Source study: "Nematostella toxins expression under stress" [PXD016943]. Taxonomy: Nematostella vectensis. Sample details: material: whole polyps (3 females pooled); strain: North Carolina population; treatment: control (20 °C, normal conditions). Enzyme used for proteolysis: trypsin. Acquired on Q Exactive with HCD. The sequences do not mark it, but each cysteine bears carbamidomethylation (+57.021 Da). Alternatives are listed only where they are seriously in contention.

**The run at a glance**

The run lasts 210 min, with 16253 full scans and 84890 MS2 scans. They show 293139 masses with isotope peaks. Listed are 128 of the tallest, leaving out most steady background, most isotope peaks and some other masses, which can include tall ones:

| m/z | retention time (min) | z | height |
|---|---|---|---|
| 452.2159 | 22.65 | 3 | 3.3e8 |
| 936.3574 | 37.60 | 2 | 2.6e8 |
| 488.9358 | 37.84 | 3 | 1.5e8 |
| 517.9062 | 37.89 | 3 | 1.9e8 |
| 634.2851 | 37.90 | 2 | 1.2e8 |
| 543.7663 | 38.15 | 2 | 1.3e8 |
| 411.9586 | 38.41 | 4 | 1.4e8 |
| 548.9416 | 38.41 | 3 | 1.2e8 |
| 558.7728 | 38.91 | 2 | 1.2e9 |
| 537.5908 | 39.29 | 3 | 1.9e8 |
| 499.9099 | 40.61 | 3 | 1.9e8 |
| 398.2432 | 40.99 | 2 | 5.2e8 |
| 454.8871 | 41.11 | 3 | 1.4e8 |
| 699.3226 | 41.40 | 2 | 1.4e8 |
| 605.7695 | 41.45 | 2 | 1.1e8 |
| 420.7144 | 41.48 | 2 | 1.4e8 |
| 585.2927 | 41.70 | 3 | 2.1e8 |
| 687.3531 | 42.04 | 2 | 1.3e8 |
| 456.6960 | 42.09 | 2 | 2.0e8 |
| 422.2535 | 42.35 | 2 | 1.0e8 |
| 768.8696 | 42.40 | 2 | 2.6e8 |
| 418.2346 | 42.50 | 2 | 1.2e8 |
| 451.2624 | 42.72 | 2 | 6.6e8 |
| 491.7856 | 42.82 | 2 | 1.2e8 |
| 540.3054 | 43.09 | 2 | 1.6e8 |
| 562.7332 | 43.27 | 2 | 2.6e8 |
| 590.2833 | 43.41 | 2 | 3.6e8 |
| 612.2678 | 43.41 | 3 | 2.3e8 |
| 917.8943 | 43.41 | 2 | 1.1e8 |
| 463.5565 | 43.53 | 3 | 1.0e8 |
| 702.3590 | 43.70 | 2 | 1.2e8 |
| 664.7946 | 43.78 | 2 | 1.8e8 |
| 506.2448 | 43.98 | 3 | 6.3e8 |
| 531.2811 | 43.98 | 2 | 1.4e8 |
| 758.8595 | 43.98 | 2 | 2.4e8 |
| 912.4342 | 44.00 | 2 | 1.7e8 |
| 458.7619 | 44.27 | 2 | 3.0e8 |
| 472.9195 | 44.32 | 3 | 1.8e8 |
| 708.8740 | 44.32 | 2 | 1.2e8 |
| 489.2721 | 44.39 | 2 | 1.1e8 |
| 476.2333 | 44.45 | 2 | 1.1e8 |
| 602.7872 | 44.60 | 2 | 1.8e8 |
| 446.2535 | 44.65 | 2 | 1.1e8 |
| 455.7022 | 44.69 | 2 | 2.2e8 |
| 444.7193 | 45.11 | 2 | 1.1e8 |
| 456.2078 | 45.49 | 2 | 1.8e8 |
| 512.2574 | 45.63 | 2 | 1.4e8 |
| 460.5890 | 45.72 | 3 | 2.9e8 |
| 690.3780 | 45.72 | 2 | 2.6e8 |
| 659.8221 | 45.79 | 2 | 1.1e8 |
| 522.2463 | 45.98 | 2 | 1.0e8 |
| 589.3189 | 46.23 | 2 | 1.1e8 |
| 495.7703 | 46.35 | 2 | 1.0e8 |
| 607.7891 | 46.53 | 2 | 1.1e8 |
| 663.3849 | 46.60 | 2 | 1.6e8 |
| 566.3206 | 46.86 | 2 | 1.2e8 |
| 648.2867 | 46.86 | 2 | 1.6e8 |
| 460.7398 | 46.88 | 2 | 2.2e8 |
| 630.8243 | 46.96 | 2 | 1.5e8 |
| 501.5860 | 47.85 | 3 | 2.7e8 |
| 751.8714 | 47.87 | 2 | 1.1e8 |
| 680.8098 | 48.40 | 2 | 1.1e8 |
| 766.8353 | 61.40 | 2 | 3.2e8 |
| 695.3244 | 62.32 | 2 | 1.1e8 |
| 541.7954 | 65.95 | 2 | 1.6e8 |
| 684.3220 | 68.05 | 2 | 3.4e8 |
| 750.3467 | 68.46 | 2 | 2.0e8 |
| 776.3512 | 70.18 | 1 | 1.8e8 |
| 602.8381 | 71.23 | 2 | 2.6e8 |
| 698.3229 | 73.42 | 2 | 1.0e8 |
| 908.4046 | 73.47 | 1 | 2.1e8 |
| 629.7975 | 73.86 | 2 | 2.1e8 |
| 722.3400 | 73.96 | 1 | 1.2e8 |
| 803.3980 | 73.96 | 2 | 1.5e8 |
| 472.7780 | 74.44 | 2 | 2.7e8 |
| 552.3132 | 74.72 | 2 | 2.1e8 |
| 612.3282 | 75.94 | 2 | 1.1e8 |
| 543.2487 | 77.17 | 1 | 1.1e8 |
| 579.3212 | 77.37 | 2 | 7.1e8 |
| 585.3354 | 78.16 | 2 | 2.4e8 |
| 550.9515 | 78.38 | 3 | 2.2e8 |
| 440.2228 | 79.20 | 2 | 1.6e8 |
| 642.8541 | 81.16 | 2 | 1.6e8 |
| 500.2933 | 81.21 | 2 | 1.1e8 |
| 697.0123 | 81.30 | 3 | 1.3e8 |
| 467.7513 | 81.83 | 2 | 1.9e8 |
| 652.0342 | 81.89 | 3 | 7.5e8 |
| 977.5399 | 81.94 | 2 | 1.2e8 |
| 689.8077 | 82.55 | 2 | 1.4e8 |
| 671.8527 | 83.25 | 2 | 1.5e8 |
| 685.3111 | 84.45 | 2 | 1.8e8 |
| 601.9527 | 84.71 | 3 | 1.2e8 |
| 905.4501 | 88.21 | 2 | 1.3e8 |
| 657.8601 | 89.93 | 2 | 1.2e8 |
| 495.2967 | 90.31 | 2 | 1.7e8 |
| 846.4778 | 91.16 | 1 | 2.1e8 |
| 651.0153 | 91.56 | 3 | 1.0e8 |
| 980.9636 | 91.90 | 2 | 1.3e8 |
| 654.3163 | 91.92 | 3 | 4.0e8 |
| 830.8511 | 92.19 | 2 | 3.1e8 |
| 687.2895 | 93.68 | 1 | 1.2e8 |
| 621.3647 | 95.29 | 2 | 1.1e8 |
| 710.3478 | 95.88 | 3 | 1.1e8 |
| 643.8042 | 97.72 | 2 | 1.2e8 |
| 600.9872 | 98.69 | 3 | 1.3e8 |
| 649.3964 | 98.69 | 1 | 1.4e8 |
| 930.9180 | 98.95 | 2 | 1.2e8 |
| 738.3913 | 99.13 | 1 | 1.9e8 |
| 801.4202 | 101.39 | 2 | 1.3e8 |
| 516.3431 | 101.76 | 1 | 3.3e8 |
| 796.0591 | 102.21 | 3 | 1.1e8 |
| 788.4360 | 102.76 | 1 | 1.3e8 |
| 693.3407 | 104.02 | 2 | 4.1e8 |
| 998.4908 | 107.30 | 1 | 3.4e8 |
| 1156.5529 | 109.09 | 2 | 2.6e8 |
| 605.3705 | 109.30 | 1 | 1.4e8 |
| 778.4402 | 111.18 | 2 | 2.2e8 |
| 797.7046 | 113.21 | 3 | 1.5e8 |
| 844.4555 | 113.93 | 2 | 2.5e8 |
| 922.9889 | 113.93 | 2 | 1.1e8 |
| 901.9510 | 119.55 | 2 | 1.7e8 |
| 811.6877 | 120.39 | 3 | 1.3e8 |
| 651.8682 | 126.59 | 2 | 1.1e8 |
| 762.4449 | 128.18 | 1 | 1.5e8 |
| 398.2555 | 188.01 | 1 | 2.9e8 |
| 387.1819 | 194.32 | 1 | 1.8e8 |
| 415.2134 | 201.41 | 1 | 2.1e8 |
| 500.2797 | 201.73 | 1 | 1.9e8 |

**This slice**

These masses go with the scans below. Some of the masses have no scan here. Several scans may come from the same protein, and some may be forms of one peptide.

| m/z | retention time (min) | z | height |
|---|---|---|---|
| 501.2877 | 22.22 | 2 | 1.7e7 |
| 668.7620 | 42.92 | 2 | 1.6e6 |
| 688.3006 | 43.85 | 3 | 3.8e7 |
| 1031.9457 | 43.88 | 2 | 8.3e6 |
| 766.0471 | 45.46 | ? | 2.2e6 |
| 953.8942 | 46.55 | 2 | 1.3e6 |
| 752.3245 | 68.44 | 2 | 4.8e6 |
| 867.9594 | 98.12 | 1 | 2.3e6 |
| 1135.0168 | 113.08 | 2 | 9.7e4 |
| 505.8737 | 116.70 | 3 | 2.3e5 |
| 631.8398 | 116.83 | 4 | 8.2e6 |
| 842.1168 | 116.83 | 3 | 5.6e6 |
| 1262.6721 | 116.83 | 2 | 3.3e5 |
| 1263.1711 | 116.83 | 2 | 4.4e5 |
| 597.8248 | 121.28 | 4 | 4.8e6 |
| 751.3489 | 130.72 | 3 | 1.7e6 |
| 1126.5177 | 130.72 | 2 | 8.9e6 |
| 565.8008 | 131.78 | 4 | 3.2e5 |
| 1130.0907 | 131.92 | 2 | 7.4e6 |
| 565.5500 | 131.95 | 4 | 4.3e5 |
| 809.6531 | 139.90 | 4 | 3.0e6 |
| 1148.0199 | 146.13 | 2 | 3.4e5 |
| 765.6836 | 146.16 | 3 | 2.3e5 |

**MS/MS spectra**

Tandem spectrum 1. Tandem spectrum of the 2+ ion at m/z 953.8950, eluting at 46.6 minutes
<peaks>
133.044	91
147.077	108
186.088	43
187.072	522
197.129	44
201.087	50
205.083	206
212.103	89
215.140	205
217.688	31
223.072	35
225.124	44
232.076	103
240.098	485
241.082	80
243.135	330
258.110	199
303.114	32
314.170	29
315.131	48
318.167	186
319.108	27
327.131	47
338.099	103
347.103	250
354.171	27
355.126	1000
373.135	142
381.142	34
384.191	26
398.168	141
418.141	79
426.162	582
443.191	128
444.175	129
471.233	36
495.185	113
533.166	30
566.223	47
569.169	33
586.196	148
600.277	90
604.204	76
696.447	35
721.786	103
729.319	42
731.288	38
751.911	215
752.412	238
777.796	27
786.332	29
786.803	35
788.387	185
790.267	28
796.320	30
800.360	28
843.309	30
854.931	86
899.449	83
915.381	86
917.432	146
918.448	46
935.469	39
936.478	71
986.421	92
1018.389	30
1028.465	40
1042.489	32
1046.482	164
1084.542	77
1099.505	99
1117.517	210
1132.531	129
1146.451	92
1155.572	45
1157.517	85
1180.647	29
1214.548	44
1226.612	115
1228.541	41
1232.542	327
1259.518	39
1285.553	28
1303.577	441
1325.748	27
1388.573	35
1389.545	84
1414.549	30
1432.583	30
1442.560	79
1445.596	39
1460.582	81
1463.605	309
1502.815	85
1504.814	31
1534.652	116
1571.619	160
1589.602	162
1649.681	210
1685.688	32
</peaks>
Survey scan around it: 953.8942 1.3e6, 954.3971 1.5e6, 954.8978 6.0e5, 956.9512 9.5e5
First choice: EQDACADAEERNAELEG
Reliability: very high
Annotated peaks:
m/z 205.083: y2
m/z 318.167: y3
m/z 788.387: y7
m/z 917.432: y8
m/z 1046.482: y9
m/z 1117.517: y10
m/z 1232.542: y11
m/z 1303.577: y12
m/z 1463.605: y13
m/z 1534.652: y14
m/z 1649.681: y15
m/z 258.110: b2
m/z 373.135: b3
m/z 444.175: b4
m/z 604.204: b5
m/z 790.267: b7
m/z 1389.545: b12
m/z 1460.582: b13
m/z 1589.602: b14
m/z 187.072: y2-H2O
m/z 1028.465: y9-H2O
m/z 1099.505: y10-H2O
m/z 1214.548: y11-H2O
m/z 1285.553: y12-H2O
m/z 1445.596: y13-H2O
m/z 240.098: b2-H2O
m/z 241.082: b2-NH3
m/z 355.126: b3-H2O
m/z 426.162: b4-H2O
m/z 586.196: b5-H2O
m/z 843.309: b8-H2O
m/z 1442.560: b13-H2O
m/z 721.786: b13-H2O++
m/z 1571.619: b14-H2O
m/z 786.803: b14-NH3++
m/z 1685.688: b15-NH3
m/z 1432.583: a13
m/z 186.088: int(NA)
m/z 201.087: int(AE)
m/z 215.140: int(EL-CO)
m/z 225.124: int(EL-H2O)
m/z 232.076: int(AC)
m/z 243.135: int(EL)
m/z 303.114: int(ACA)
m/z 314.170: int(AEL)
m/z 315.131: int(QDA)
m/z 347.103: int(DAC)
m/z 418.141: int(DACA)
m/z 471.233: int(ERNA)
m/z 133.044: C(cam) immonium

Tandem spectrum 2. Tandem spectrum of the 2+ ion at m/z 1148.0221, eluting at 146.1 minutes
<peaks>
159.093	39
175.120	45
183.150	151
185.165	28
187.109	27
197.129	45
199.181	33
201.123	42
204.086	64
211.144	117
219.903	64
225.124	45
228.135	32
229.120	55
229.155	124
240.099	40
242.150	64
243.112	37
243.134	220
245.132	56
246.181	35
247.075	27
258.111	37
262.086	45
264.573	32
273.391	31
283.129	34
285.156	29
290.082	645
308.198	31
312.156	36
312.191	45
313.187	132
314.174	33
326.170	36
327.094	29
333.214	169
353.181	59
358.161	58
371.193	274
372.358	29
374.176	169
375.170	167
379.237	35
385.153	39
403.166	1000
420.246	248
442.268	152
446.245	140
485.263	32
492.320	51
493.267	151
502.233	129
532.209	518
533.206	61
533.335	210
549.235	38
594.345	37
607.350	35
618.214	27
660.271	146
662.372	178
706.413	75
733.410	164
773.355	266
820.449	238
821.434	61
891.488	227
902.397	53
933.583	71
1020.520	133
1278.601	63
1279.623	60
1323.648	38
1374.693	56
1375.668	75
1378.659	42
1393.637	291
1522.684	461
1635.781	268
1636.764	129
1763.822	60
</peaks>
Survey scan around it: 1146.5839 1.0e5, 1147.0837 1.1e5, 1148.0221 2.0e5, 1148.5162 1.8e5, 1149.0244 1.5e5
First choice: (carb)-DMLEQLEDEEEASAELSSVK
Reliability: high
Annotated peaks:
m/z 246.181: y2
m/z 333.214: y3
m/z 420.246: y4
m/z 533.335: y5
m/z 662.372: y6
m/z 733.410: y7
m/z 820.449: y8
m/z 891.488: y9
m/z 1020.520: y10
m/z 1278.601: y12
m/z 1393.637: y13
m/z 1522.684: y14
m/z 1635.781: y15
m/z 1763.822: y16
m/z 290.082: b2
m/z 403.166: b3
m/z 532.209: b4
m/z 660.271: b5
m/z 773.355: b6
m/z 902.397: b7
m/z 229.155: y2-NH3
m/z 385.153: b3-H2O
m/z 262.086: a2
m/z 375.170: a3
m/z 187.109: int(SV)
m/z 201.123: int(LS)
m/z 225.124: int(LE-H2O)
m/z 240.099: int(EQ-H2O)
m/z 242.150: int(QL)
m/z 243.134: int(LE)
m/z 245.132: int(ML)
m/z 258.111: int(EQ)
m/z 314.174: int(AEL)
m/z 353.181: int(LEQ-H2O)
m/z 358.161: int(LED)
m/z 371.193: int(LEQ)
m/z 374.176: int(MLE)
m/z 502.233: int(MLEQ)

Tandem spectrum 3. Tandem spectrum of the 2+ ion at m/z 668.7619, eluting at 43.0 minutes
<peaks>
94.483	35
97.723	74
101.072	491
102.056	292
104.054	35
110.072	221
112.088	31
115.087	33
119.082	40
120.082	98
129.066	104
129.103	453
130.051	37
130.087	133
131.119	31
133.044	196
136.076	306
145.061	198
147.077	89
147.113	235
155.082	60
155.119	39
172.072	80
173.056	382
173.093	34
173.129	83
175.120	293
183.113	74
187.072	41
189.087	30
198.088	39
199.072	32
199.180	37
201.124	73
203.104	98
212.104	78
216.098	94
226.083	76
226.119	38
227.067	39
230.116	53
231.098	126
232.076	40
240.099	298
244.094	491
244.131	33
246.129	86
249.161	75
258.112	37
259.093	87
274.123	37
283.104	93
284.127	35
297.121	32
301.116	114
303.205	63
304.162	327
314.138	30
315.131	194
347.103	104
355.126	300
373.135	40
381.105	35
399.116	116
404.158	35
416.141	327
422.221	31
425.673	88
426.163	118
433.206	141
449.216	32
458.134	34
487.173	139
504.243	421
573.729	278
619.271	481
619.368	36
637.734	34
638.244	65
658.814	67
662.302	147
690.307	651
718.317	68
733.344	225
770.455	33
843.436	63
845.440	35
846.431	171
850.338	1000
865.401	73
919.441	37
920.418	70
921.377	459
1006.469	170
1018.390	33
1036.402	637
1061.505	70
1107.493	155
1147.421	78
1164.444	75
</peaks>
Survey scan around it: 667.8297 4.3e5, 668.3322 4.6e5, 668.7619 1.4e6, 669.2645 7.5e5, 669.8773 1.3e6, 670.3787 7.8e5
First choice: (carb)-EQDACADAEER
Reliability: high
Annotated peaks:
m/z 175.120: y1
m/z 304.162: y2
m/z 433.206: y3
m/z 504.243: y4
m/z 619.271: y5
m/z 690.307: y6
m/z 850.338: y7
m/z 425.673: y7++
m/z 921.377: y8
m/z 1036.402: y9
m/z 173.056: b1
m/z 301.116: b2
m/z 416.141: b3
m/z 1018.390: y9-H2O
m/z 573.729: y10-H2O++
m/z 283.104: b2-H2O
m/z 399.116: b3-NH3
m/z 145.061: a1
m/z 187.072: int(DA)
m/z 216.098: int(QD-CO)
m/z 231.098: int(EE-CO)
m/z 232.076: int(AC)
m/z 244.094: int(QD)
m/z 258.112: int(ADA)
m/z 259.093: int(EE)
m/z 315.131: int(QDA)
m/z 347.103: int(DAC)
m/z 101.072: Q immonium
m/z 102.056: E immonium
m/z 112.088: R-NH3 immonium
m/z 133.044: C(cam) immonium

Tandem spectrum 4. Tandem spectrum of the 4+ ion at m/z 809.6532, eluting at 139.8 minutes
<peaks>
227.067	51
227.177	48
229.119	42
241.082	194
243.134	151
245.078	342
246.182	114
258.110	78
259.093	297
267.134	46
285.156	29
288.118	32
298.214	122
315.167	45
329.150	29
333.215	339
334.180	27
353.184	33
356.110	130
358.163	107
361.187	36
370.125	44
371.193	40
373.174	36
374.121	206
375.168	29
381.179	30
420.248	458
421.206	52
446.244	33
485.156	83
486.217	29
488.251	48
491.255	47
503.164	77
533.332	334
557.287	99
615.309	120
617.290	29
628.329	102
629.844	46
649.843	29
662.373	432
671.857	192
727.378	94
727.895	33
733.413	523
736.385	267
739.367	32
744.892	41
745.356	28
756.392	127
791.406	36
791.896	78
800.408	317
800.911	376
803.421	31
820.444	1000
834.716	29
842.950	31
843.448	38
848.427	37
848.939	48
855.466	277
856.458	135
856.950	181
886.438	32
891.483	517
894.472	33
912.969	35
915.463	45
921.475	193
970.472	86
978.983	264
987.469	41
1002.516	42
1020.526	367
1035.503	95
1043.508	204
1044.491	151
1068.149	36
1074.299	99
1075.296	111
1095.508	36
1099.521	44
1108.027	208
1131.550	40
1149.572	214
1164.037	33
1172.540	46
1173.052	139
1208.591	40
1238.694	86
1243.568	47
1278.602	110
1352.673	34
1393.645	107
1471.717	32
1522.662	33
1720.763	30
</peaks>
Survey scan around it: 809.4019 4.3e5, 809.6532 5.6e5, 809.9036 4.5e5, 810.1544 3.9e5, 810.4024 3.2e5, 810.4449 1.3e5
First choice: KADLEAQVKDMLEQLEDEEEASAELSSVK as its M+1 isotope
Reliability: very high
Annotated peaks:
m/z 246.182: y2
m/z 333.215: y3
m/z 420.248: y4
m/z 533.332: y5
m/z 662.373: y6
m/z 733.413: y7
m/z 820.444: y8
m/z 891.483: y9
m/z 446.244: y9++
m/z 1020.526: y10
m/z 1149.572: y11
m/z 1278.602: y12
m/z 1393.645: y13
m/z 1522.662: y14
m/z 315.167: b3
m/z 557.287: b5
m/z 628.329: b6
m/z 756.392: b7
m/z 855.466: b8
m/z 615.309: b11++
m/z 671.857: b12++
m/z 736.385: b13++
m/z 491.255: b13+++
m/z 800.408: b14++
m/z 856.950: b15++
m/z 921.475: b16++
m/z 978.983: b17++
m/z 1043.508: b18++
m/z 1108.027: b19++
m/z 1172.540: b20++
m/z 834.716: b22+++
m/z 803.421: y8-NH3
m/z 1002.516: y10-H2O
m/z 1131.550: y11-H2O
m/z 739.367: b7-NH3
m/z 727.378: b13-H2O++
m/z 791.406: b14-H2O++
m/z 791.896: b14-NH3++
m/z 848.427: b15-NH3++
m/z 912.969: b16-NH3++
m/z 970.472: b17-NH3++
m/z 1099.521: b19-NH3++
m/z 1164.037: b20-NH3++
m/z 227.067: int(ED-H2O)
m/z 229.119: int(DL)
m/z 241.082: int(EE-H2O)
m/z 243.134: int(LE)
m/z 245.078: int(ED)
m/z 258.110: int(EQ)
m/z 259.093: int(EE)
m/z 288.118: int(EAS)
m/z 353.184: int(LEQ-H2O)
m/z 356.110: int(EDE-H2O)
m/z 358.163: int(DLE)
m/z 371.193: int(LEQ)
m/z 374.121: int(EDE)
m/z 375.168: int(KDM)
m/z 503.164: int(EDEE)
m/z 800.911: b14++ isotope

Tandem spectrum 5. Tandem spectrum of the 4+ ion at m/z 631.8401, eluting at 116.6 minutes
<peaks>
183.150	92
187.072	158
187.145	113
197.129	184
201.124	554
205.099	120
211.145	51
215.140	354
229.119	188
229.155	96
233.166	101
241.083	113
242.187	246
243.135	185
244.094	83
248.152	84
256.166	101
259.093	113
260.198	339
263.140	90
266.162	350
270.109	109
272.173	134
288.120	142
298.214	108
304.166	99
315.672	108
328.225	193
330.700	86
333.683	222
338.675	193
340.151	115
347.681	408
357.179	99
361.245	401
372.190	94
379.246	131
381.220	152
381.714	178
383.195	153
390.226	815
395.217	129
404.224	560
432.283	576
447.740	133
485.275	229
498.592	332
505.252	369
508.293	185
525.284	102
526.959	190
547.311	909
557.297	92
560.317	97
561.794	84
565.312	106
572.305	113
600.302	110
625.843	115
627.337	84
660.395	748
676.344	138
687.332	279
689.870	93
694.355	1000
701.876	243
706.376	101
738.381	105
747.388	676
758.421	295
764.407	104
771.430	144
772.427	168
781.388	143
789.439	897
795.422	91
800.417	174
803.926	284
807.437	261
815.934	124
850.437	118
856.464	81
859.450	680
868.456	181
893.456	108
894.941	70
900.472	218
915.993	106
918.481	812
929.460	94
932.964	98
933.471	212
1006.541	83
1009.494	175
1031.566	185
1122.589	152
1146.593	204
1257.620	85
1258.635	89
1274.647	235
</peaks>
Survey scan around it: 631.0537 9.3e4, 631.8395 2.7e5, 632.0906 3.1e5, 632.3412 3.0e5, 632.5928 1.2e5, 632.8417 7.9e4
First choice: HKLEGEISDLKQDIEELDATLK
Reliability: very high
Annotated peaks:
m/z 260.198: y2
m/z 361.245: y3
m/z 432.283: y4
m/z 547.311: y5
m/z 660.395: y6
m/z 330.700: y6++
m/z 789.439: y7
m/z 918.481: y8
m/z 1031.566: y9
m/z 1146.593: y10
m/z 1274.647: y11
m/z 701.876: y12++
m/z 758.421: y13++
m/z 815.934: y14++
m/z 859.450: y15++
m/z 915.993: y16++
m/z 266.162: b2
m/z 379.246: b3
m/z 508.293: b4
m/z 565.312: b5
m/z 694.355: b6
m/z 347.681: b6++
m/z 807.437: b7
m/z 404.224: b7++
m/z 447.740: b8++
m/z 1009.494: b9
m/z 505.252: b9++
m/z 1122.589: b10
m/z 561.794: b10++
m/z 625.843: b11++
m/z 689.870: b12++
m/z 747.388: b13++
m/z 498.592: b13+++
m/z 803.926: b14++
m/z 868.456: b15++
m/z 932.964: b16++
m/z 242.187: y2-H2O
m/z 771.430: y7-H2O
m/z 900.472: y8-H2O
m/z 1257.620: y11-NH3
m/z 850.437: y15-H2O++
m/z 248.152: b2-H2O
m/z 676.344: b6-H2O
m/z 338.675: b6-H2O++
m/z 738.381: b13-H2O++
m/z 795.422: b14-NH3++
m/z 627.337: precursor-H2O++++
m/z 187.072: int(EG)
m/z 187.145: int(TL-CO)
m/z 197.129: int(TL-H2O)
m/z 201.124: int(IS)
m/z 215.140: int(TL)
m/z 229.119: int(DL)
m/z 241.083: int(EE-H2O)
m/z 243.135: int(LE)
m/z 244.094: int(QD)
m/z 259.093: int(EE)
m/z 270.109: int(DAT-H2O)
m/z 288.120: int(DAT)
m/z 357.179: int(QDI)
m/z 372.190: int(KQD)
m/z 485.275: int(DLKQ)
m/z 933.471: b16++ isotope
m/z 1258.635: y11-NH3 isotope

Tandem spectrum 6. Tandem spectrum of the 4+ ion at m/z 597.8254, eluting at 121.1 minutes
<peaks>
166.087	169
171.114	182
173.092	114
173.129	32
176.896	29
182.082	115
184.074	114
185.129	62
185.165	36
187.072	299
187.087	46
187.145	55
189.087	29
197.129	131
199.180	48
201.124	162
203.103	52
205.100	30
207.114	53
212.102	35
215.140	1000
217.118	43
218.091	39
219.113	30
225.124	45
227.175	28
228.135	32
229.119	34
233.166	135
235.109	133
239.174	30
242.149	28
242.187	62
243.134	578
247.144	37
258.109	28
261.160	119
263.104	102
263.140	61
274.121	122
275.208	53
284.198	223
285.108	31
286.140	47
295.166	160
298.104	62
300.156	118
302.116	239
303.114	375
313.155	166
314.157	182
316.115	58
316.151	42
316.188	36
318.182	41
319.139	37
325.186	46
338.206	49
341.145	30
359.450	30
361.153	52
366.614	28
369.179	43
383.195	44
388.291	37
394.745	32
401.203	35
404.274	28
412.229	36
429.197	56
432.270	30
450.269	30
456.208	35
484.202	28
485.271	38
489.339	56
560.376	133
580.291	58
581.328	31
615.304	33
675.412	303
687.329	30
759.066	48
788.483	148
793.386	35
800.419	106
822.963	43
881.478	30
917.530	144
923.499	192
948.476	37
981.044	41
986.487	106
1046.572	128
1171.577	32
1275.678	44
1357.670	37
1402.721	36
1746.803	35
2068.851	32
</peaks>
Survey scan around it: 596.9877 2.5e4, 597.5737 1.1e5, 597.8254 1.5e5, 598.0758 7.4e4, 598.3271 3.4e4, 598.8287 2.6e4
First choice: LEGEISDLKQDIEELDATLKK as its M+1 isotope
Reliability: very high
Annotated peaks:
m/z 275.208: y2
m/z 388.291: y3
m/z 489.339: y4
m/z 560.376: y5
m/z 338.206: y6++
m/z 788.483: y7
m/z 394.745: y7++
m/z 917.530: y8
m/z 1046.572: y9
m/z 923.499: y16++
m/z 243.134: b2
m/z 300.156: b3
m/z 429.197: b4
m/z 450.269: y8-H2O++
m/z 225.124: b2-H2O
m/z 215.140: a2
m/z 401.203: a4
m/z 298.104: int(EGE-H2O)
m/z 316.115: int(EGE)
m/z 316.151: int(ISD)
m/z 485.271: int(DLKQ)

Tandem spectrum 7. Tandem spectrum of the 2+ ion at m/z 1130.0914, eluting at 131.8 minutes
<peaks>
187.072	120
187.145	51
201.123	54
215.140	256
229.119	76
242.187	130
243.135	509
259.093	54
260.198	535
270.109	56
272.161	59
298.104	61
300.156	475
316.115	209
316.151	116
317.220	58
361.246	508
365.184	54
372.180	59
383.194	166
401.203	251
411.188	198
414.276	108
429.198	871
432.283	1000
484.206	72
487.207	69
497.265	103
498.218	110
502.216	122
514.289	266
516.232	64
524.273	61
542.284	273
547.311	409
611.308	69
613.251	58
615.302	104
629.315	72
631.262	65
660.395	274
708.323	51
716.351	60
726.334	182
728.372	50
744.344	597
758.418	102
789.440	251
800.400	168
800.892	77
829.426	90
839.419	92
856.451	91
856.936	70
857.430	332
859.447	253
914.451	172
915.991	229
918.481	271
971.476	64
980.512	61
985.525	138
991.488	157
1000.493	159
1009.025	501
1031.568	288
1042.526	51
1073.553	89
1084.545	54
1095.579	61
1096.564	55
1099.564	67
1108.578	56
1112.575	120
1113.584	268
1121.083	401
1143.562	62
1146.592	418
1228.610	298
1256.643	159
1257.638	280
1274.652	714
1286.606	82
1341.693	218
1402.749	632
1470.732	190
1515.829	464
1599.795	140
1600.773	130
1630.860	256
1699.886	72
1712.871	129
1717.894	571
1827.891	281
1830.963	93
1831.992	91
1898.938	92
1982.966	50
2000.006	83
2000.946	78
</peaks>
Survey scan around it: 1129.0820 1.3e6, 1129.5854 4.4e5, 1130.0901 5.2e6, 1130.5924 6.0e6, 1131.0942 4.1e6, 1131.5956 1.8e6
Against scan 5, this peptide measures about 265.16 Da lighter. Recurring here: scan 5's y7, y8, y9, y10, y11, y13++, y15++ and y16++. Shifted by that mass: scan 5's b4 to 243.135 (b2 here), b5 to 300.156 (b3 here), b6 to 429.198 (b4 here), b7 to 542.284 (b5 here), b9 to 744.344 (b7 here).
First choice: LEGEISDLKQDIEELDATLK
Reliability: very high
Annotated peaks:
m/z 260.198: y2
m/z 361.246: y3
m/z 432.283: y4
m/z 547.311: y5
m/z 660.395: y6
m/z 789.440: y7
m/z 918.481: y8
m/z 1031.568: y9
m/z 1146.592: y10
m/z 1274.652: y11
m/z 1402.749: y12
m/z 1515.829: y13
m/z 758.418: y13++
m/z 1630.860: y14
m/z 1717.894: y15
m/z 859.447: y15++
m/z 1830.963: y16
m/z 915.991: y16++
m/z 980.512: y17++
m/z 1009.025: y18++
m/z 1073.553: y19++
m/z 243.135: b2
m/z 300.156: b3
m/z 429.198: b4
m/z 542.284: b5
m/z 629.315: b6
m/z 744.344: b7
m/z 857.430: b8
m/z 985.525: b9
m/z 1113.584: b10
m/z 1228.610: b11
m/z 1341.693: b12
m/z 1470.732: b13
m/z 800.400: b14++
m/z 1712.871: b15
m/z 856.936: b15++
m/z 1827.891: b16
m/z 914.451: b16++
m/z 1898.938: b17
m/z 1000.493: b18++
m/z 242.187: y2-H2O
m/z 414.276: y4-H2O
m/z 1256.643: y11-H2O
m/z 1699.886: y15-H2O
m/z 411.188: b4-H2O
m/z 524.273: b5-H2O
m/z 611.308: b6-H2O
m/z 726.334: b7-H2O
m/z 839.419: b8-H2O
m/z 1095.579: b10-H2O
m/z 1096.564: b10-NH3
m/z 1982.966: b18-NH3
m/z 991.488: b18-H2O++
m/z 215.140: a2
m/z 272.161: a3
m/z 401.203: a4
m/z 514.289: a5
m/z 716.351: a7
m/z 1121.083: precursor-H2O++
m/z 187.072: int(EG)
m/z 201.123: int(IS)
m/z 229.119: int(DL)
m/z 259.093: int(EE)
m/z 298.104: int(EGE-H2O)
m/z 316.115: int(EGE)
m/z 316.151: int(ISD)
m/z 372.180: int(IEE)
m/z 487.207: int(DIEE)

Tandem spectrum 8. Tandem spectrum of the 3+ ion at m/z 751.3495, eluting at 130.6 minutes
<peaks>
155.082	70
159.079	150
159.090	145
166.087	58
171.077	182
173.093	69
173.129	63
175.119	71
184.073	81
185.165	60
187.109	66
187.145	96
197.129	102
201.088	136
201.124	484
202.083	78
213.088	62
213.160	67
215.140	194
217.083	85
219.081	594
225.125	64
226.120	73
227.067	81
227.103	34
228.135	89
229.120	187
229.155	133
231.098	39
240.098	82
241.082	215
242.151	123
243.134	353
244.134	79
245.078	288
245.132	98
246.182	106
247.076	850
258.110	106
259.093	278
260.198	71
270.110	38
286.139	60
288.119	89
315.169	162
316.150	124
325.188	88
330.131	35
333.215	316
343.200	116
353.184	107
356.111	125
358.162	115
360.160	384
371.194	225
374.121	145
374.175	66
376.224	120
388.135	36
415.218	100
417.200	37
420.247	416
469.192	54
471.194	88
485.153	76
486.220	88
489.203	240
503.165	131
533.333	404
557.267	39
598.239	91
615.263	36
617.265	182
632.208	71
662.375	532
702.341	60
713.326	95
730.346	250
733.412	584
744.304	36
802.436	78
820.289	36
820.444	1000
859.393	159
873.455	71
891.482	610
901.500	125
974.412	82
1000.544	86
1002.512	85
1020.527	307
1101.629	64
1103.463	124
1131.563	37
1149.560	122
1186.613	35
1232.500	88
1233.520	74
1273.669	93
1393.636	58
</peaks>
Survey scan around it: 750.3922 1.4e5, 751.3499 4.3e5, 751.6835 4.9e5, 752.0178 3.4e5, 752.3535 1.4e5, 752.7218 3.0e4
Against scan 2, the neutral mass is about 43.00 Da lighter. The peaks in common include scan 2's y4, y5, y6, y7, y8, y9, y10 and y13. Moved by the same mass: that scan's b2 to 247.076, b3 to 360.160, b4 to 489.203, b5 to 617.265, b6 to 730.346.
First choice: DMLEQLEDEEEASAELSSVK
Reliability: very high
Annotated peaks:
m/z 246.182: y2
m/z 333.215: y3
m/z 420.247: y4
m/z 533.333: y5
m/z 662.375: y6
m/z 733.412: y7
m/z 820.444: y8
m/z 891.482: y9
m/z 1020.527: y10
m/z 1149.560: y11
m/z 1393.636: y13
m/z 247.076: b2
m/z 360.160: b3
m/z 489.203: b4
m/z 617.265: b5
m/z 730.346: b6
m/z 859.393: b7
m/z 974.412: b8
m/z 1103.463: b9
m/z 1232.500: b10
m/z 229.155: y2-NH3
m/z 802.436: y8-H2O
m/z 1002.512: y10-H2O
m/z 1131.563: y11-H2O
m/z 471.194: b4-H2O
m/z 713.326: b6-NH3
m/z 219.081: a2
m/z 159.079: int(AS)
m/z 173.093: int(EA-CO)
m/z 173.129: int(LS-CO)
m/z 187.109: int(SV)
m/z 201.088: int(EA)
m/z 201.124: int(LS)
m/z 215.140: int(LE-CO)
m/z 217.083: int(ED-CO)
m/z 225.125: int(LE-H2O)
m/z 227.067: int(ED-H2O)
m/z 231.098: int(EE-CO)
m/z 240.098: int(EQ-H2O)
m/z 241.082: int(EE-H2O)
m/z 242.151: int(QL)
m/z 243.134: int(LE)
m/z 245.078: int(ED)
m/z 245.132: int(ML)
m/z 258.110: int(EQ)
m/z 259.093: int(EE)
m/z 270.110: int(EAS-H2O)
m/z 288.119: int(EAS)
m/z 330.131: int(EEA)
m/z 353.184: int(LEQ-H2O)
m/z 356.111: int(EDE-H2O)
m/z 358.162: int(LED)
m/z 371.194: int(LEQ)
m/z 374.121: int(EDE)
m/z 374.175: int(MLE)
m/z 388.135: int(EEE)
m/z 417.200: int(ELSS)
m/z 486.220: int(QLED)
m/z 503.165: int(EDEE)

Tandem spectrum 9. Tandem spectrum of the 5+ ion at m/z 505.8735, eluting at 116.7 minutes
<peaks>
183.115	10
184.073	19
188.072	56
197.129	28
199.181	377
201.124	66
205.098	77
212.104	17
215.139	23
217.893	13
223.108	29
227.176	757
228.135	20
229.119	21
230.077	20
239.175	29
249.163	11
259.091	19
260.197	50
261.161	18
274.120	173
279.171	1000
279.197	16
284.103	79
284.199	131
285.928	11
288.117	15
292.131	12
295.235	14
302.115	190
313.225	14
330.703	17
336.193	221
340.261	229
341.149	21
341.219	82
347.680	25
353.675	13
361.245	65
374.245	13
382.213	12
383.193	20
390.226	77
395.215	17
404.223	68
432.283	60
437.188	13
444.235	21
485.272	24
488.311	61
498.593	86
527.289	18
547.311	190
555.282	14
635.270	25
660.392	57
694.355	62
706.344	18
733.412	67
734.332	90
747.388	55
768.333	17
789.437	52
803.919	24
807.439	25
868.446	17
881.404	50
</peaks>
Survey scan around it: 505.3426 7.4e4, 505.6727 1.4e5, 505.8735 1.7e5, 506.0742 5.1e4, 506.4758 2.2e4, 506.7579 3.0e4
First choice: HKLEGEISDLKQDIEELDATLK as its M+1 isotope
Reliability: high
Annotated peaks:
m/z 260.197: y2
m/z 361.245: y3
m/z 432.283: y4
m/z 547.311: y5
m/z 660.392: y6
m/z 330.703: y6++
m/z 789.437: y7
m/z 694.355: b6
m/z 347.680: b6++
m/z 807.439: b7
m/z 404.223: b7++
m/z 747.388: b13++
m/z 498.593: b13+++
m/z 803.919: b14++
m/z 868.446: b15++

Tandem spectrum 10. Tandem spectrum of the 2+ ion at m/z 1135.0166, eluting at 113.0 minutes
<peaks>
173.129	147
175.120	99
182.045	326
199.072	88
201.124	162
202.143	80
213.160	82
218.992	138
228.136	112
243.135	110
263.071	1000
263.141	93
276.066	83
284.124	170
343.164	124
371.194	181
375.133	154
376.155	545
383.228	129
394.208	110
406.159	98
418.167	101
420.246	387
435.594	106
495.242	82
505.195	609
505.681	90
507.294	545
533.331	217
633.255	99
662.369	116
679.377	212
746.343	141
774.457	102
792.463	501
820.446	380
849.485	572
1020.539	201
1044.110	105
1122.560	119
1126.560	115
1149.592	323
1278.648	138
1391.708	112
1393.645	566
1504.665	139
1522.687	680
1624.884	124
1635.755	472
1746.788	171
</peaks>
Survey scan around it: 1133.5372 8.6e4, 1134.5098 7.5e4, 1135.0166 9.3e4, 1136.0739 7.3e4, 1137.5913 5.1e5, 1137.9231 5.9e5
First choice: DM(ox)LEQLEDEEEASAELSSVK as its M+1 isotope
Reliability: very high
Annotated peaks:
m/z 420.246: y4
m/z 533.331: y5
m/z 662.369: y6
m/z 820.446: y8
m/z 1020.539: y10
m/z 1393.645: y13
m/z 1522.687: y14
m/z 1635.755: y15
m/z 263.071: b2
m/z 376.155: b3
m/z 505.195: b4
m/z 633.255: b5
m/z 746.343: b6
m/z 1504.665: y14-H2O
m/z 1746.788: y16-NH3
m/z 199.072: b2-CH4SO
m/z 173.129: int(LS-CO)
m/z 201.124: int(LS)
m/z 243.135: int(LE)
m/z 371.194: int(LEQ)

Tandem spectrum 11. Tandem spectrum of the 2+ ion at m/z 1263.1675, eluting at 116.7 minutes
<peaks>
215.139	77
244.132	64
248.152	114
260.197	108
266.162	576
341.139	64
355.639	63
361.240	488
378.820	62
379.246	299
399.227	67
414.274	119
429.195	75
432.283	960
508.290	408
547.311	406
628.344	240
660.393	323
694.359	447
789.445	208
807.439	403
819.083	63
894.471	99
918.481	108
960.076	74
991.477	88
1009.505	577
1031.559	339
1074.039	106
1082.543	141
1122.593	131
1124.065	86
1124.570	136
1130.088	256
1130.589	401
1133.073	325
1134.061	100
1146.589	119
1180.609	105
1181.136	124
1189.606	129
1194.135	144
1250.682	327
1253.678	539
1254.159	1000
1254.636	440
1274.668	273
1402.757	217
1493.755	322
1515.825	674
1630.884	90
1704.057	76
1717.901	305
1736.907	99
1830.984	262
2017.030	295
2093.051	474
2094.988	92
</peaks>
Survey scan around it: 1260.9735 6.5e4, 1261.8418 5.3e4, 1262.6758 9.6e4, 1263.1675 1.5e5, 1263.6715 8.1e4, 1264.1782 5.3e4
First choice: HKLEGEISDLKQDIEELDATLK as its M+1 isotope
Reliability: very high
Annotated peaks:
m/z 260.197: y2
m/z 361.240: y3
m/z 432.283: y4
m/z 547.311: y5
m/z 660.393: y6
m/z 789.445: y7
m/z 918.481: y8
m/z 1031.559: y9
m/z 1146.589: y10
m/z 1274.668: y11
m/z 1402.757: y12
m/z 1515.825: y13
m/z 1630.884: y14
m/z 1717.901: y15
m/z 1830.984: y16
m/z 2017.030: y18
m/z 1130.088: y20++
m/z 1194.135: y21++
m/z 266.162: b2
m/z 379.246: b3
m/z 508.290: b4
m/z 694.359: b6
m/z 807.439: b7
m/z 894.471: b8
m/z 1009.505: b9
m/z 1122.593: b10
m/z 1250.682: b11
m/z 1493.755: b13
m/z 2093.051: b18
m/z 1082.543: b19++
m/z 1133.073: b20++
m/z 1189.606: b21++
m/z 414.274: y4-H2O
m/z 248.152: b2-H2O
m/z 991.477: b9-H2O
m/z 1074.039: b19-NH3++
m/z 1124.065: b20-H2O++
m/z 1124.570: b20-NH3++
m/z 1180.609: b21-H2O++
m/z 1253.678: precursor-H2O++
m/z 1254.159: precursor-NH3++
m/z 215.139: int(TL)
m/z 1130.589: y20++ isotope

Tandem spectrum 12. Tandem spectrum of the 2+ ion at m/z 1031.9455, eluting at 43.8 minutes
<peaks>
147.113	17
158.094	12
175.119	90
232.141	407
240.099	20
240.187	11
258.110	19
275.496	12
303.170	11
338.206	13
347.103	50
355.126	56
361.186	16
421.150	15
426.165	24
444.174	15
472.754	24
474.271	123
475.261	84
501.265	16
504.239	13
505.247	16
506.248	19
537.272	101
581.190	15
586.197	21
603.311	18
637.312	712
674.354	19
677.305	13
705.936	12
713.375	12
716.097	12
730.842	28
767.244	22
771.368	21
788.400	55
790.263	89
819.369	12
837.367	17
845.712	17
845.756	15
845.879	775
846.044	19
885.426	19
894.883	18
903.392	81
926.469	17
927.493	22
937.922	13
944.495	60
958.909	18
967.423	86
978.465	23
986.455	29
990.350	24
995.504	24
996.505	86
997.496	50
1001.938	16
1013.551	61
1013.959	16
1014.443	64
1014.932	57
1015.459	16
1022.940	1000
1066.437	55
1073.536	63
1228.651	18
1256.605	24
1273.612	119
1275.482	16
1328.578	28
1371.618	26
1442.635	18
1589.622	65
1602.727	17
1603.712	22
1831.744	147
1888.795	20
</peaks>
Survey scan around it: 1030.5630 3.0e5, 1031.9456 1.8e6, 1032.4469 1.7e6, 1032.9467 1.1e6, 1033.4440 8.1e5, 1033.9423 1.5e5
Compared with scan 1, this peptide measures about 156.10 Da heavier. Recurring here: scan 1's b2, b4, b7 and b14. Shifted by that mass: that scan's y2 to 361.186 (y3 here), y3 to 474.271 (y4 here), y7 to 944.495 (y8 here), y8 to 1073.536 (y9 here), y10 to 1273.612 (y11 here).
First choice: EQDACADAEERNAELEGR
Reliability: very high
Annotated peaks:
m/z 175.119: y1
m/z 232.141: y2
m/z 361.186: y3
m/z 474.271: y4
m/z 603.311: y5
m/z 674.354: y6
m/z 788.400: y7
m/z 944.495: y8
m/z 1073.536: y9
m/z 537.272: y9++
m/z 1273.612: y11
m/z 637.312: y11++
m/z 845.879: y15++
m/z 903.392: y16++
m/z 967.423: y17++
m/z 258.110: b2
m/z 444.174: b4
m/z 790.263: b7
m/z 990.350: b9
m/z 1589.622: b14
m/z 1831.744: b16
m/z 158.094: y1-NH3
m/z 771.368: y7-NH3
m/z 1371.618: y12-NH3
m/z 837.367: y15-NH3++
m/z 894.883: y16-NH3++
m/z 958.909: y17-NH3++
m/z 240.099: b2-H2O
m/z 355.126: b3-H2O
m/z 426.165: b4-H2O
m/z 586.197: b5-H2O
m/z 1022.940: precursor-H2O++
m/z 347.103: int(DAC)

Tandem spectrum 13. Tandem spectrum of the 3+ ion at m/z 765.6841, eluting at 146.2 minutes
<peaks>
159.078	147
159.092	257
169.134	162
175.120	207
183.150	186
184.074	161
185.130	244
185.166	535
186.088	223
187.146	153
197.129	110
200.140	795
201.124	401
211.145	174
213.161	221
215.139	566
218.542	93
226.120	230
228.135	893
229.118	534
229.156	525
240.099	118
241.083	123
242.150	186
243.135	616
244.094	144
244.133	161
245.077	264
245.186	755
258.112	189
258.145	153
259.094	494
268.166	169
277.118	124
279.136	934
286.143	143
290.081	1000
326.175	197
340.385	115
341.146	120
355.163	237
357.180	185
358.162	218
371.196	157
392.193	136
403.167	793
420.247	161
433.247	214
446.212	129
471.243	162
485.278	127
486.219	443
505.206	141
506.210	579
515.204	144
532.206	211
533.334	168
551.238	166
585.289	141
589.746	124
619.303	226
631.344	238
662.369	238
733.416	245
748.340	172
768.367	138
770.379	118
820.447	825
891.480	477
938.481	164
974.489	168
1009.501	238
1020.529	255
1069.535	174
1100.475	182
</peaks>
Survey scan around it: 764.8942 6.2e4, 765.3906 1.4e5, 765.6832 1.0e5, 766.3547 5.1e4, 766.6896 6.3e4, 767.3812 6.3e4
The same neutral mass as scan 2, at another charge and at about the same time. Recurring here: that scan's b4, y4, y5, y6, y7, y8, y9 and y10.
First choice: (carb)-DMLEQLEDEEEASAELSSVK
Reliability: high
Annotated peaks:
m/z 420.247: y4
m/z 533.334: y5
m/z 662.369: y6
m/z 733.416: y7
m/z 820.447: y8
m/z 891.480: y9
m/z 1020.529: y10
m/z 290.081: b2
m/z 403.167: b3
m/z 532.206: b4
m/z 229.156: y2-NH3
m/z 358.162: int(LED)
m/z 371.196: int(LEQ)
m/z 486.219: int(QLED)

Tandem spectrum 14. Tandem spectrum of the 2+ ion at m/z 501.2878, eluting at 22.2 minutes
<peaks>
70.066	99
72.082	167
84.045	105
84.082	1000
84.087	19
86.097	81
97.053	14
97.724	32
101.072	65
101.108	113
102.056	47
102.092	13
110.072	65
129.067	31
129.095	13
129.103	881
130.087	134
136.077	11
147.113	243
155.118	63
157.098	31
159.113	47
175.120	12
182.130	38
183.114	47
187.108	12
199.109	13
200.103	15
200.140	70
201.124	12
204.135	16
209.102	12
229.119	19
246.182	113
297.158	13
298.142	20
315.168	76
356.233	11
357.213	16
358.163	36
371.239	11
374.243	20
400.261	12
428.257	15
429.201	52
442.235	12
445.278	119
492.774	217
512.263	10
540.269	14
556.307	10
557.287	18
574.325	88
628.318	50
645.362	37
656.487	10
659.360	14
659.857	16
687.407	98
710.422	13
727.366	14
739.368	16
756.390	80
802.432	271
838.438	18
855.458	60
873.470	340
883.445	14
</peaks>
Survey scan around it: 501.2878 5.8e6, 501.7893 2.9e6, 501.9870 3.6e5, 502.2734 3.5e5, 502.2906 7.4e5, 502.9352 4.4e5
First choice: KADLEAQVK
Reliability: very high
Annotated peaks:
m/z 147.113: y1
m/z 246.182: y2
m/z 374.243: y3
m/z 445.278: y4
m/z 574.325: y5
m/z 687.407: y6
m/z 802.432: y7
m/z 873.470: y8
m/z 200.140: b2
m/z 315.168: b3
m/z 756.390: b7
m/z 855.458: b8
m/z 129.103: y1-H2O
m/z 130.087: y1-NH3
m/z 356.233: y3-H2O
m/z 357.213: y3-NH3
m/z 556.307: y5-H2O
m/z 182.130: b2-H2O
m/z 183.114: b2-NH3
m/z 297.158: b3-H2O
m/z 298.142: b3-NH3
m/z 540.269: b5-NH3
m/z 739.368: b7-NH3
m/z 838.438: b8-NH3
m/z 101.108: a1
m/z 492.774: precursor-NH3++
m/z 200.103: int(AQ)
m/z 201.124: int(DL-CO)
m/z 229.119: int(DL)
m/z 358.163: int(DLE)
m/z 429.201: int(ADLE)
m/z 72.082: V immonium
m/z 84.045: E-H2O immonium
m/z 84.082: K-NH3 immonium
m/z 86.097: L/I immonium
m/z 101.072: Q immonium
m/z 102.056: E immonium

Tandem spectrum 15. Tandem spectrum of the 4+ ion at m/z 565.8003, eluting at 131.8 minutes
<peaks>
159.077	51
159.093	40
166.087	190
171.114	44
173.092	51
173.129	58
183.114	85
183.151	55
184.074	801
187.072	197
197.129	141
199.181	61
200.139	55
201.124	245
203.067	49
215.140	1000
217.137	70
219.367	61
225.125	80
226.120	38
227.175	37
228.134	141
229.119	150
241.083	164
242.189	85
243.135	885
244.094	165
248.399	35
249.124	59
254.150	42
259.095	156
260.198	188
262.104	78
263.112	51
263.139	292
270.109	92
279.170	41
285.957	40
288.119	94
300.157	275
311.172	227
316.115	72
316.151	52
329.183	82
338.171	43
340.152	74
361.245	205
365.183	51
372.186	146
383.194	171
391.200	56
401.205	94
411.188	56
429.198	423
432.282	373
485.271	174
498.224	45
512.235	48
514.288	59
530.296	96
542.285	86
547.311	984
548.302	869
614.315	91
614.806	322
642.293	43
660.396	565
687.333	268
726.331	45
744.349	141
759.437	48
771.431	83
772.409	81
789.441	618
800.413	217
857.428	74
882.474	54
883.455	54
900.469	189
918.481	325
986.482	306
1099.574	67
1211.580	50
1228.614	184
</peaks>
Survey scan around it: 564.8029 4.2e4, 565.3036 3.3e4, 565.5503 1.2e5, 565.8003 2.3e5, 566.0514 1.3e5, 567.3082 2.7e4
First choice: LEGEISDLKQDIEELDATLK as its M+1 isotope
Reliability: very high
Annotated peaks:
m/z 260.198: y2
m/z 361.245: y3
m/z 432.282: y4
m/z 547.311: y5
m/z 660.396: y6
m/z 789.441: y7
m/z 918.481: y8
m/z 243.135: b2
m/z 300.157: b3
m/z 429.198: b4
m/z 542.285: b5
m/z 744.349: b7
m/z 857.428: b8
m/z 1228.614: b11
m/z 614.806: b11++
m/z 242.189: y2-H2O
m/z 771.431: y7-H2O
m/z 772.409: y7-NH3
m/z 900.469: y8-H2O
m/z 225.125: b2-H2O
m/z 411.188: b4-H2O
m/z 726.331: b7-H2O
m/z 1211.580: b11-NH3
m/z 215.140: a2
m/z 401.205: a4
m/z 514.288: a5
m/z 159.077: int(EG-CO)
m/z 173.092: int(AT)
m/z 173.129: int(IS-CO)
m/z 183.114: int(IS-H2O)
m/z 187.072: int(EG)
m/z 201.124: int(IS)
m/z 203.067: int(SD)
m/z 229.119: int(DL)
m/z 241.083: int(EE-H2O)
m/z 244.094: int(QD)
m/z 259.095: int(EE)
m/z 270.109: int(DAT-H2O)
m/z 288.119: int(DAT)
m/z 316.115: int(EGE)
m/z 316.151: int(ISD)
m/z 485.271: int(DLKQ)

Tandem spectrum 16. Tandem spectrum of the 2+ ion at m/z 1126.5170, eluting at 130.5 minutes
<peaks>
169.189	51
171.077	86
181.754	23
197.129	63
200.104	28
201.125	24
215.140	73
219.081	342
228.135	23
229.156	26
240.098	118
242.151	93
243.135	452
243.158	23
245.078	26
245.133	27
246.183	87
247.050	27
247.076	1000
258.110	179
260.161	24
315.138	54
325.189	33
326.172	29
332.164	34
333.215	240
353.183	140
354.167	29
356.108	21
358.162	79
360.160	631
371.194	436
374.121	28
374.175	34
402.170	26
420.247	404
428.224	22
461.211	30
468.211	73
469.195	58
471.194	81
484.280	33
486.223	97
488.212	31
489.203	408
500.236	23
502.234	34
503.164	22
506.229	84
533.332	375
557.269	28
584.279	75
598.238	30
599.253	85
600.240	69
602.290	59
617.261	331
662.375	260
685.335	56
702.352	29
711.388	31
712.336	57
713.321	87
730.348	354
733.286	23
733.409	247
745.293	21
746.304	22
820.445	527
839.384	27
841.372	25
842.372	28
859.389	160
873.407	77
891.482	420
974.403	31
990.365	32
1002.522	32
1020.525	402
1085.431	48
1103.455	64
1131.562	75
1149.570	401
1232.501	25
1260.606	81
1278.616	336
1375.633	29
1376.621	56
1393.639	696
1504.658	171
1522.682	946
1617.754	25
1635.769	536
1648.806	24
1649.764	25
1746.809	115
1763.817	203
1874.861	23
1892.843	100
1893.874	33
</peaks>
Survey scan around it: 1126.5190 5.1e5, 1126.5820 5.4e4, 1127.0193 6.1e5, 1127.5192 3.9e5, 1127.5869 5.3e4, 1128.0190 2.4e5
Same neutral mass as scan 8, in a different charge state and at about the same time. Recurring here: that scan's y5, y6, y7, y8, y9, y10, y11 and y13.
First choice: DMLEQLEDEEEASAELSSVK
Reliability: very high
Annotated peaks:
m/z 246.183: y2
m/z 333.215: y3
m/z 420.247: y4
m/z 533.332: y5
m/z 662.375: y6
m/z 733.409: y7
m/z 820.445: y8
m/z 891.482: y9
m/z 1020.525: y10
m/z 1149.570: y11
m/z 1278.616: y12
m/z 1393.639: y13
m/z 1522.682: y14
m/z 1635.769: y15
m/z 1763.817: y16
m/z 247.076: b2
m/z 360.160: b3
m/z 489.203: b4
m/z 617.261: b5
m/z 730.348: b6
m/z 859.389: b7
m/z 1103.455: b9
m/z 1232.501: b10
m/z 229.156: y2-NH3
m/z 1002.522: y10-H2O
m/z 1131.562: y11-H2O
m/z 1260.606: y12-H2O
m/z 1375.633: y13-H2O
m/z 1376.621: y13-NH3
m/z 1617.754: y15-H2O
m/z 1746.809: y16-NH3
m/z 873.407: y16-H2O++
m/z 1874.861: y17-H2O
m/z 471.194: b4-H2O
m/z 599.253: b5-H2O
m/z 600.240: b5-NH3
m/z 712.336: b6-H2O
m/z 713.321: b6-NH3
m/z 841.372: b7-H2O
m/z 219.081: a2
m/z 332.164: a3
m/z 461.211: a4
m/z 702.352: a6
m/z 201.125: int(LS)
m/z 215.140: int(LE-CO)
m/z 240.098: int(EQ-H2O)
m/z 242.151: int(QL)
m/z 243.135: int(LE)
m/z 245.078: int(ED)
m/z 245.133: int(ML)
m/z 258.110: int(EQ)
m/z 353.183: int(LEQ-H2O)
m/z 356.108: int(EDE-H2O)
m/z 358.162: int(LED)
m/z 371.194: int(LEQ)
m/z 374.121: int(EDE)
m/z 374.175: int(MLE)
m/z 484.280: int(LEQL)
m/z 486.223: int(QLED)
m/z 500.236: int(EQLE)
m/z 502.234: int(MLEQ)
m/z 503.164: int(EDEE)

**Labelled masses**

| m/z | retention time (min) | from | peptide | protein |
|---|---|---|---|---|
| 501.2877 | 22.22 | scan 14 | KADLEAQVK | Myosin motor domain-containing protein (A7RUF8) |
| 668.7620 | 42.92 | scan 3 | (carb)-EQDACADAEER | Myosin motor domain-containing protein (A7RUF8) |
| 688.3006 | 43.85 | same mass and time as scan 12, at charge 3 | EQDACADAEERNAELEGR | Myosin motor domain-containing protein (A7RUF8) |
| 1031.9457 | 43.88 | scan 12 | EQDACADAEERNAELEGR | Myosin motor domain-containing protein (A7RUF8) |
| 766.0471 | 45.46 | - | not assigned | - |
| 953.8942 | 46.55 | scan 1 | EQDACADAEERNAELEG | Myosin motor domain-containing protein (A7RUF8) |
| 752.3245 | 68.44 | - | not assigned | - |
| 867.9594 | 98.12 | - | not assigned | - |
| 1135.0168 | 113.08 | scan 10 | DM(ox)LEQLEDEEEASAELSSVK as its M+1 isotope | Myosin motor domain-containing protein (A7RUF8) |
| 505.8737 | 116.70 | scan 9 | HKLEGEISDLKQDIEELDATLK as its M+1 isotope | Myosin motor domain-containing protein (A7RUF8) |
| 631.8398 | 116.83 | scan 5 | HKLEGEISDLKQDIEELDATLK | Myosin motor domain-containing protein (A7RUF8) |
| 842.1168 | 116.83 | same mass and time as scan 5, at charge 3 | HKLEGEISDLKQDIEELDATLK | Myosin motor domain-containing protein (A7RUF8) |
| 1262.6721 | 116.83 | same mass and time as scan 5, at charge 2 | HKLEGEISDLKQDIEELDATLK | Myosin motor domain-containing protein (A7RUF8) |
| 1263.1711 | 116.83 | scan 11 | HKLEGEISDLKQDIEELDATLK as its M+1 isotope | Myosin motor domain-containing protein (A7RUF8) |
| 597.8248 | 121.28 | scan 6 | LEGEISDLKQDIEELDATLKK as its M+1 isotope | Myosin motor domain-containing protein (A7RUF8) |
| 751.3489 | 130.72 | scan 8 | DMLEQLEDEEEASAELSSVK | Myosin motor domain-containing protein (A7RUF8) |
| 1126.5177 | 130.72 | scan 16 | DMLEQLEDEEEASAELSSVK | Myosin motor domain-containing protein (A7RUF8) |
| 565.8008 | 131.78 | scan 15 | LEGEISDLKQDIEELDATLK as its M+1 isotope | Myosin motor domain-containing protein (A7RUF8) |
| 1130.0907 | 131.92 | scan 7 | LEGEISDLKQDIEELDATLK | Myosin motor domain-containing protein (A7RUF8) |
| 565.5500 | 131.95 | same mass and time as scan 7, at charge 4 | LEGEISDLKQDIEELDATLK | Myosin motor domain-containing protein (A7RUF8) |
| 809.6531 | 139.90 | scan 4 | KADLEAQVKDMLEQLEDEEEASAELSSVK as its M+1 isotope | Myosin motor domain-containing protein (A7RUF8) |
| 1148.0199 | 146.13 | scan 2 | (carb)-DMLEQLEDEEEASAELSSVK | Myosin motor domain-containing protein (A7RUF8) |
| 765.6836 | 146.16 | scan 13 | (carb)-DMLEQLEDEEEASAELSSVK | Myosin motor domain-containing protein (A7RUF8) |

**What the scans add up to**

- Scans 1, 2, 3, 4, 5, 6, 7, 8, 9, 10, 11, 12, 13, 14, 15 and 16: 9 peptides of Myosin motor domain-containing protein (NEMVEDRAFT_v1g60683, A7RUF8). These scans cover residues 176-245 of its 513 residues.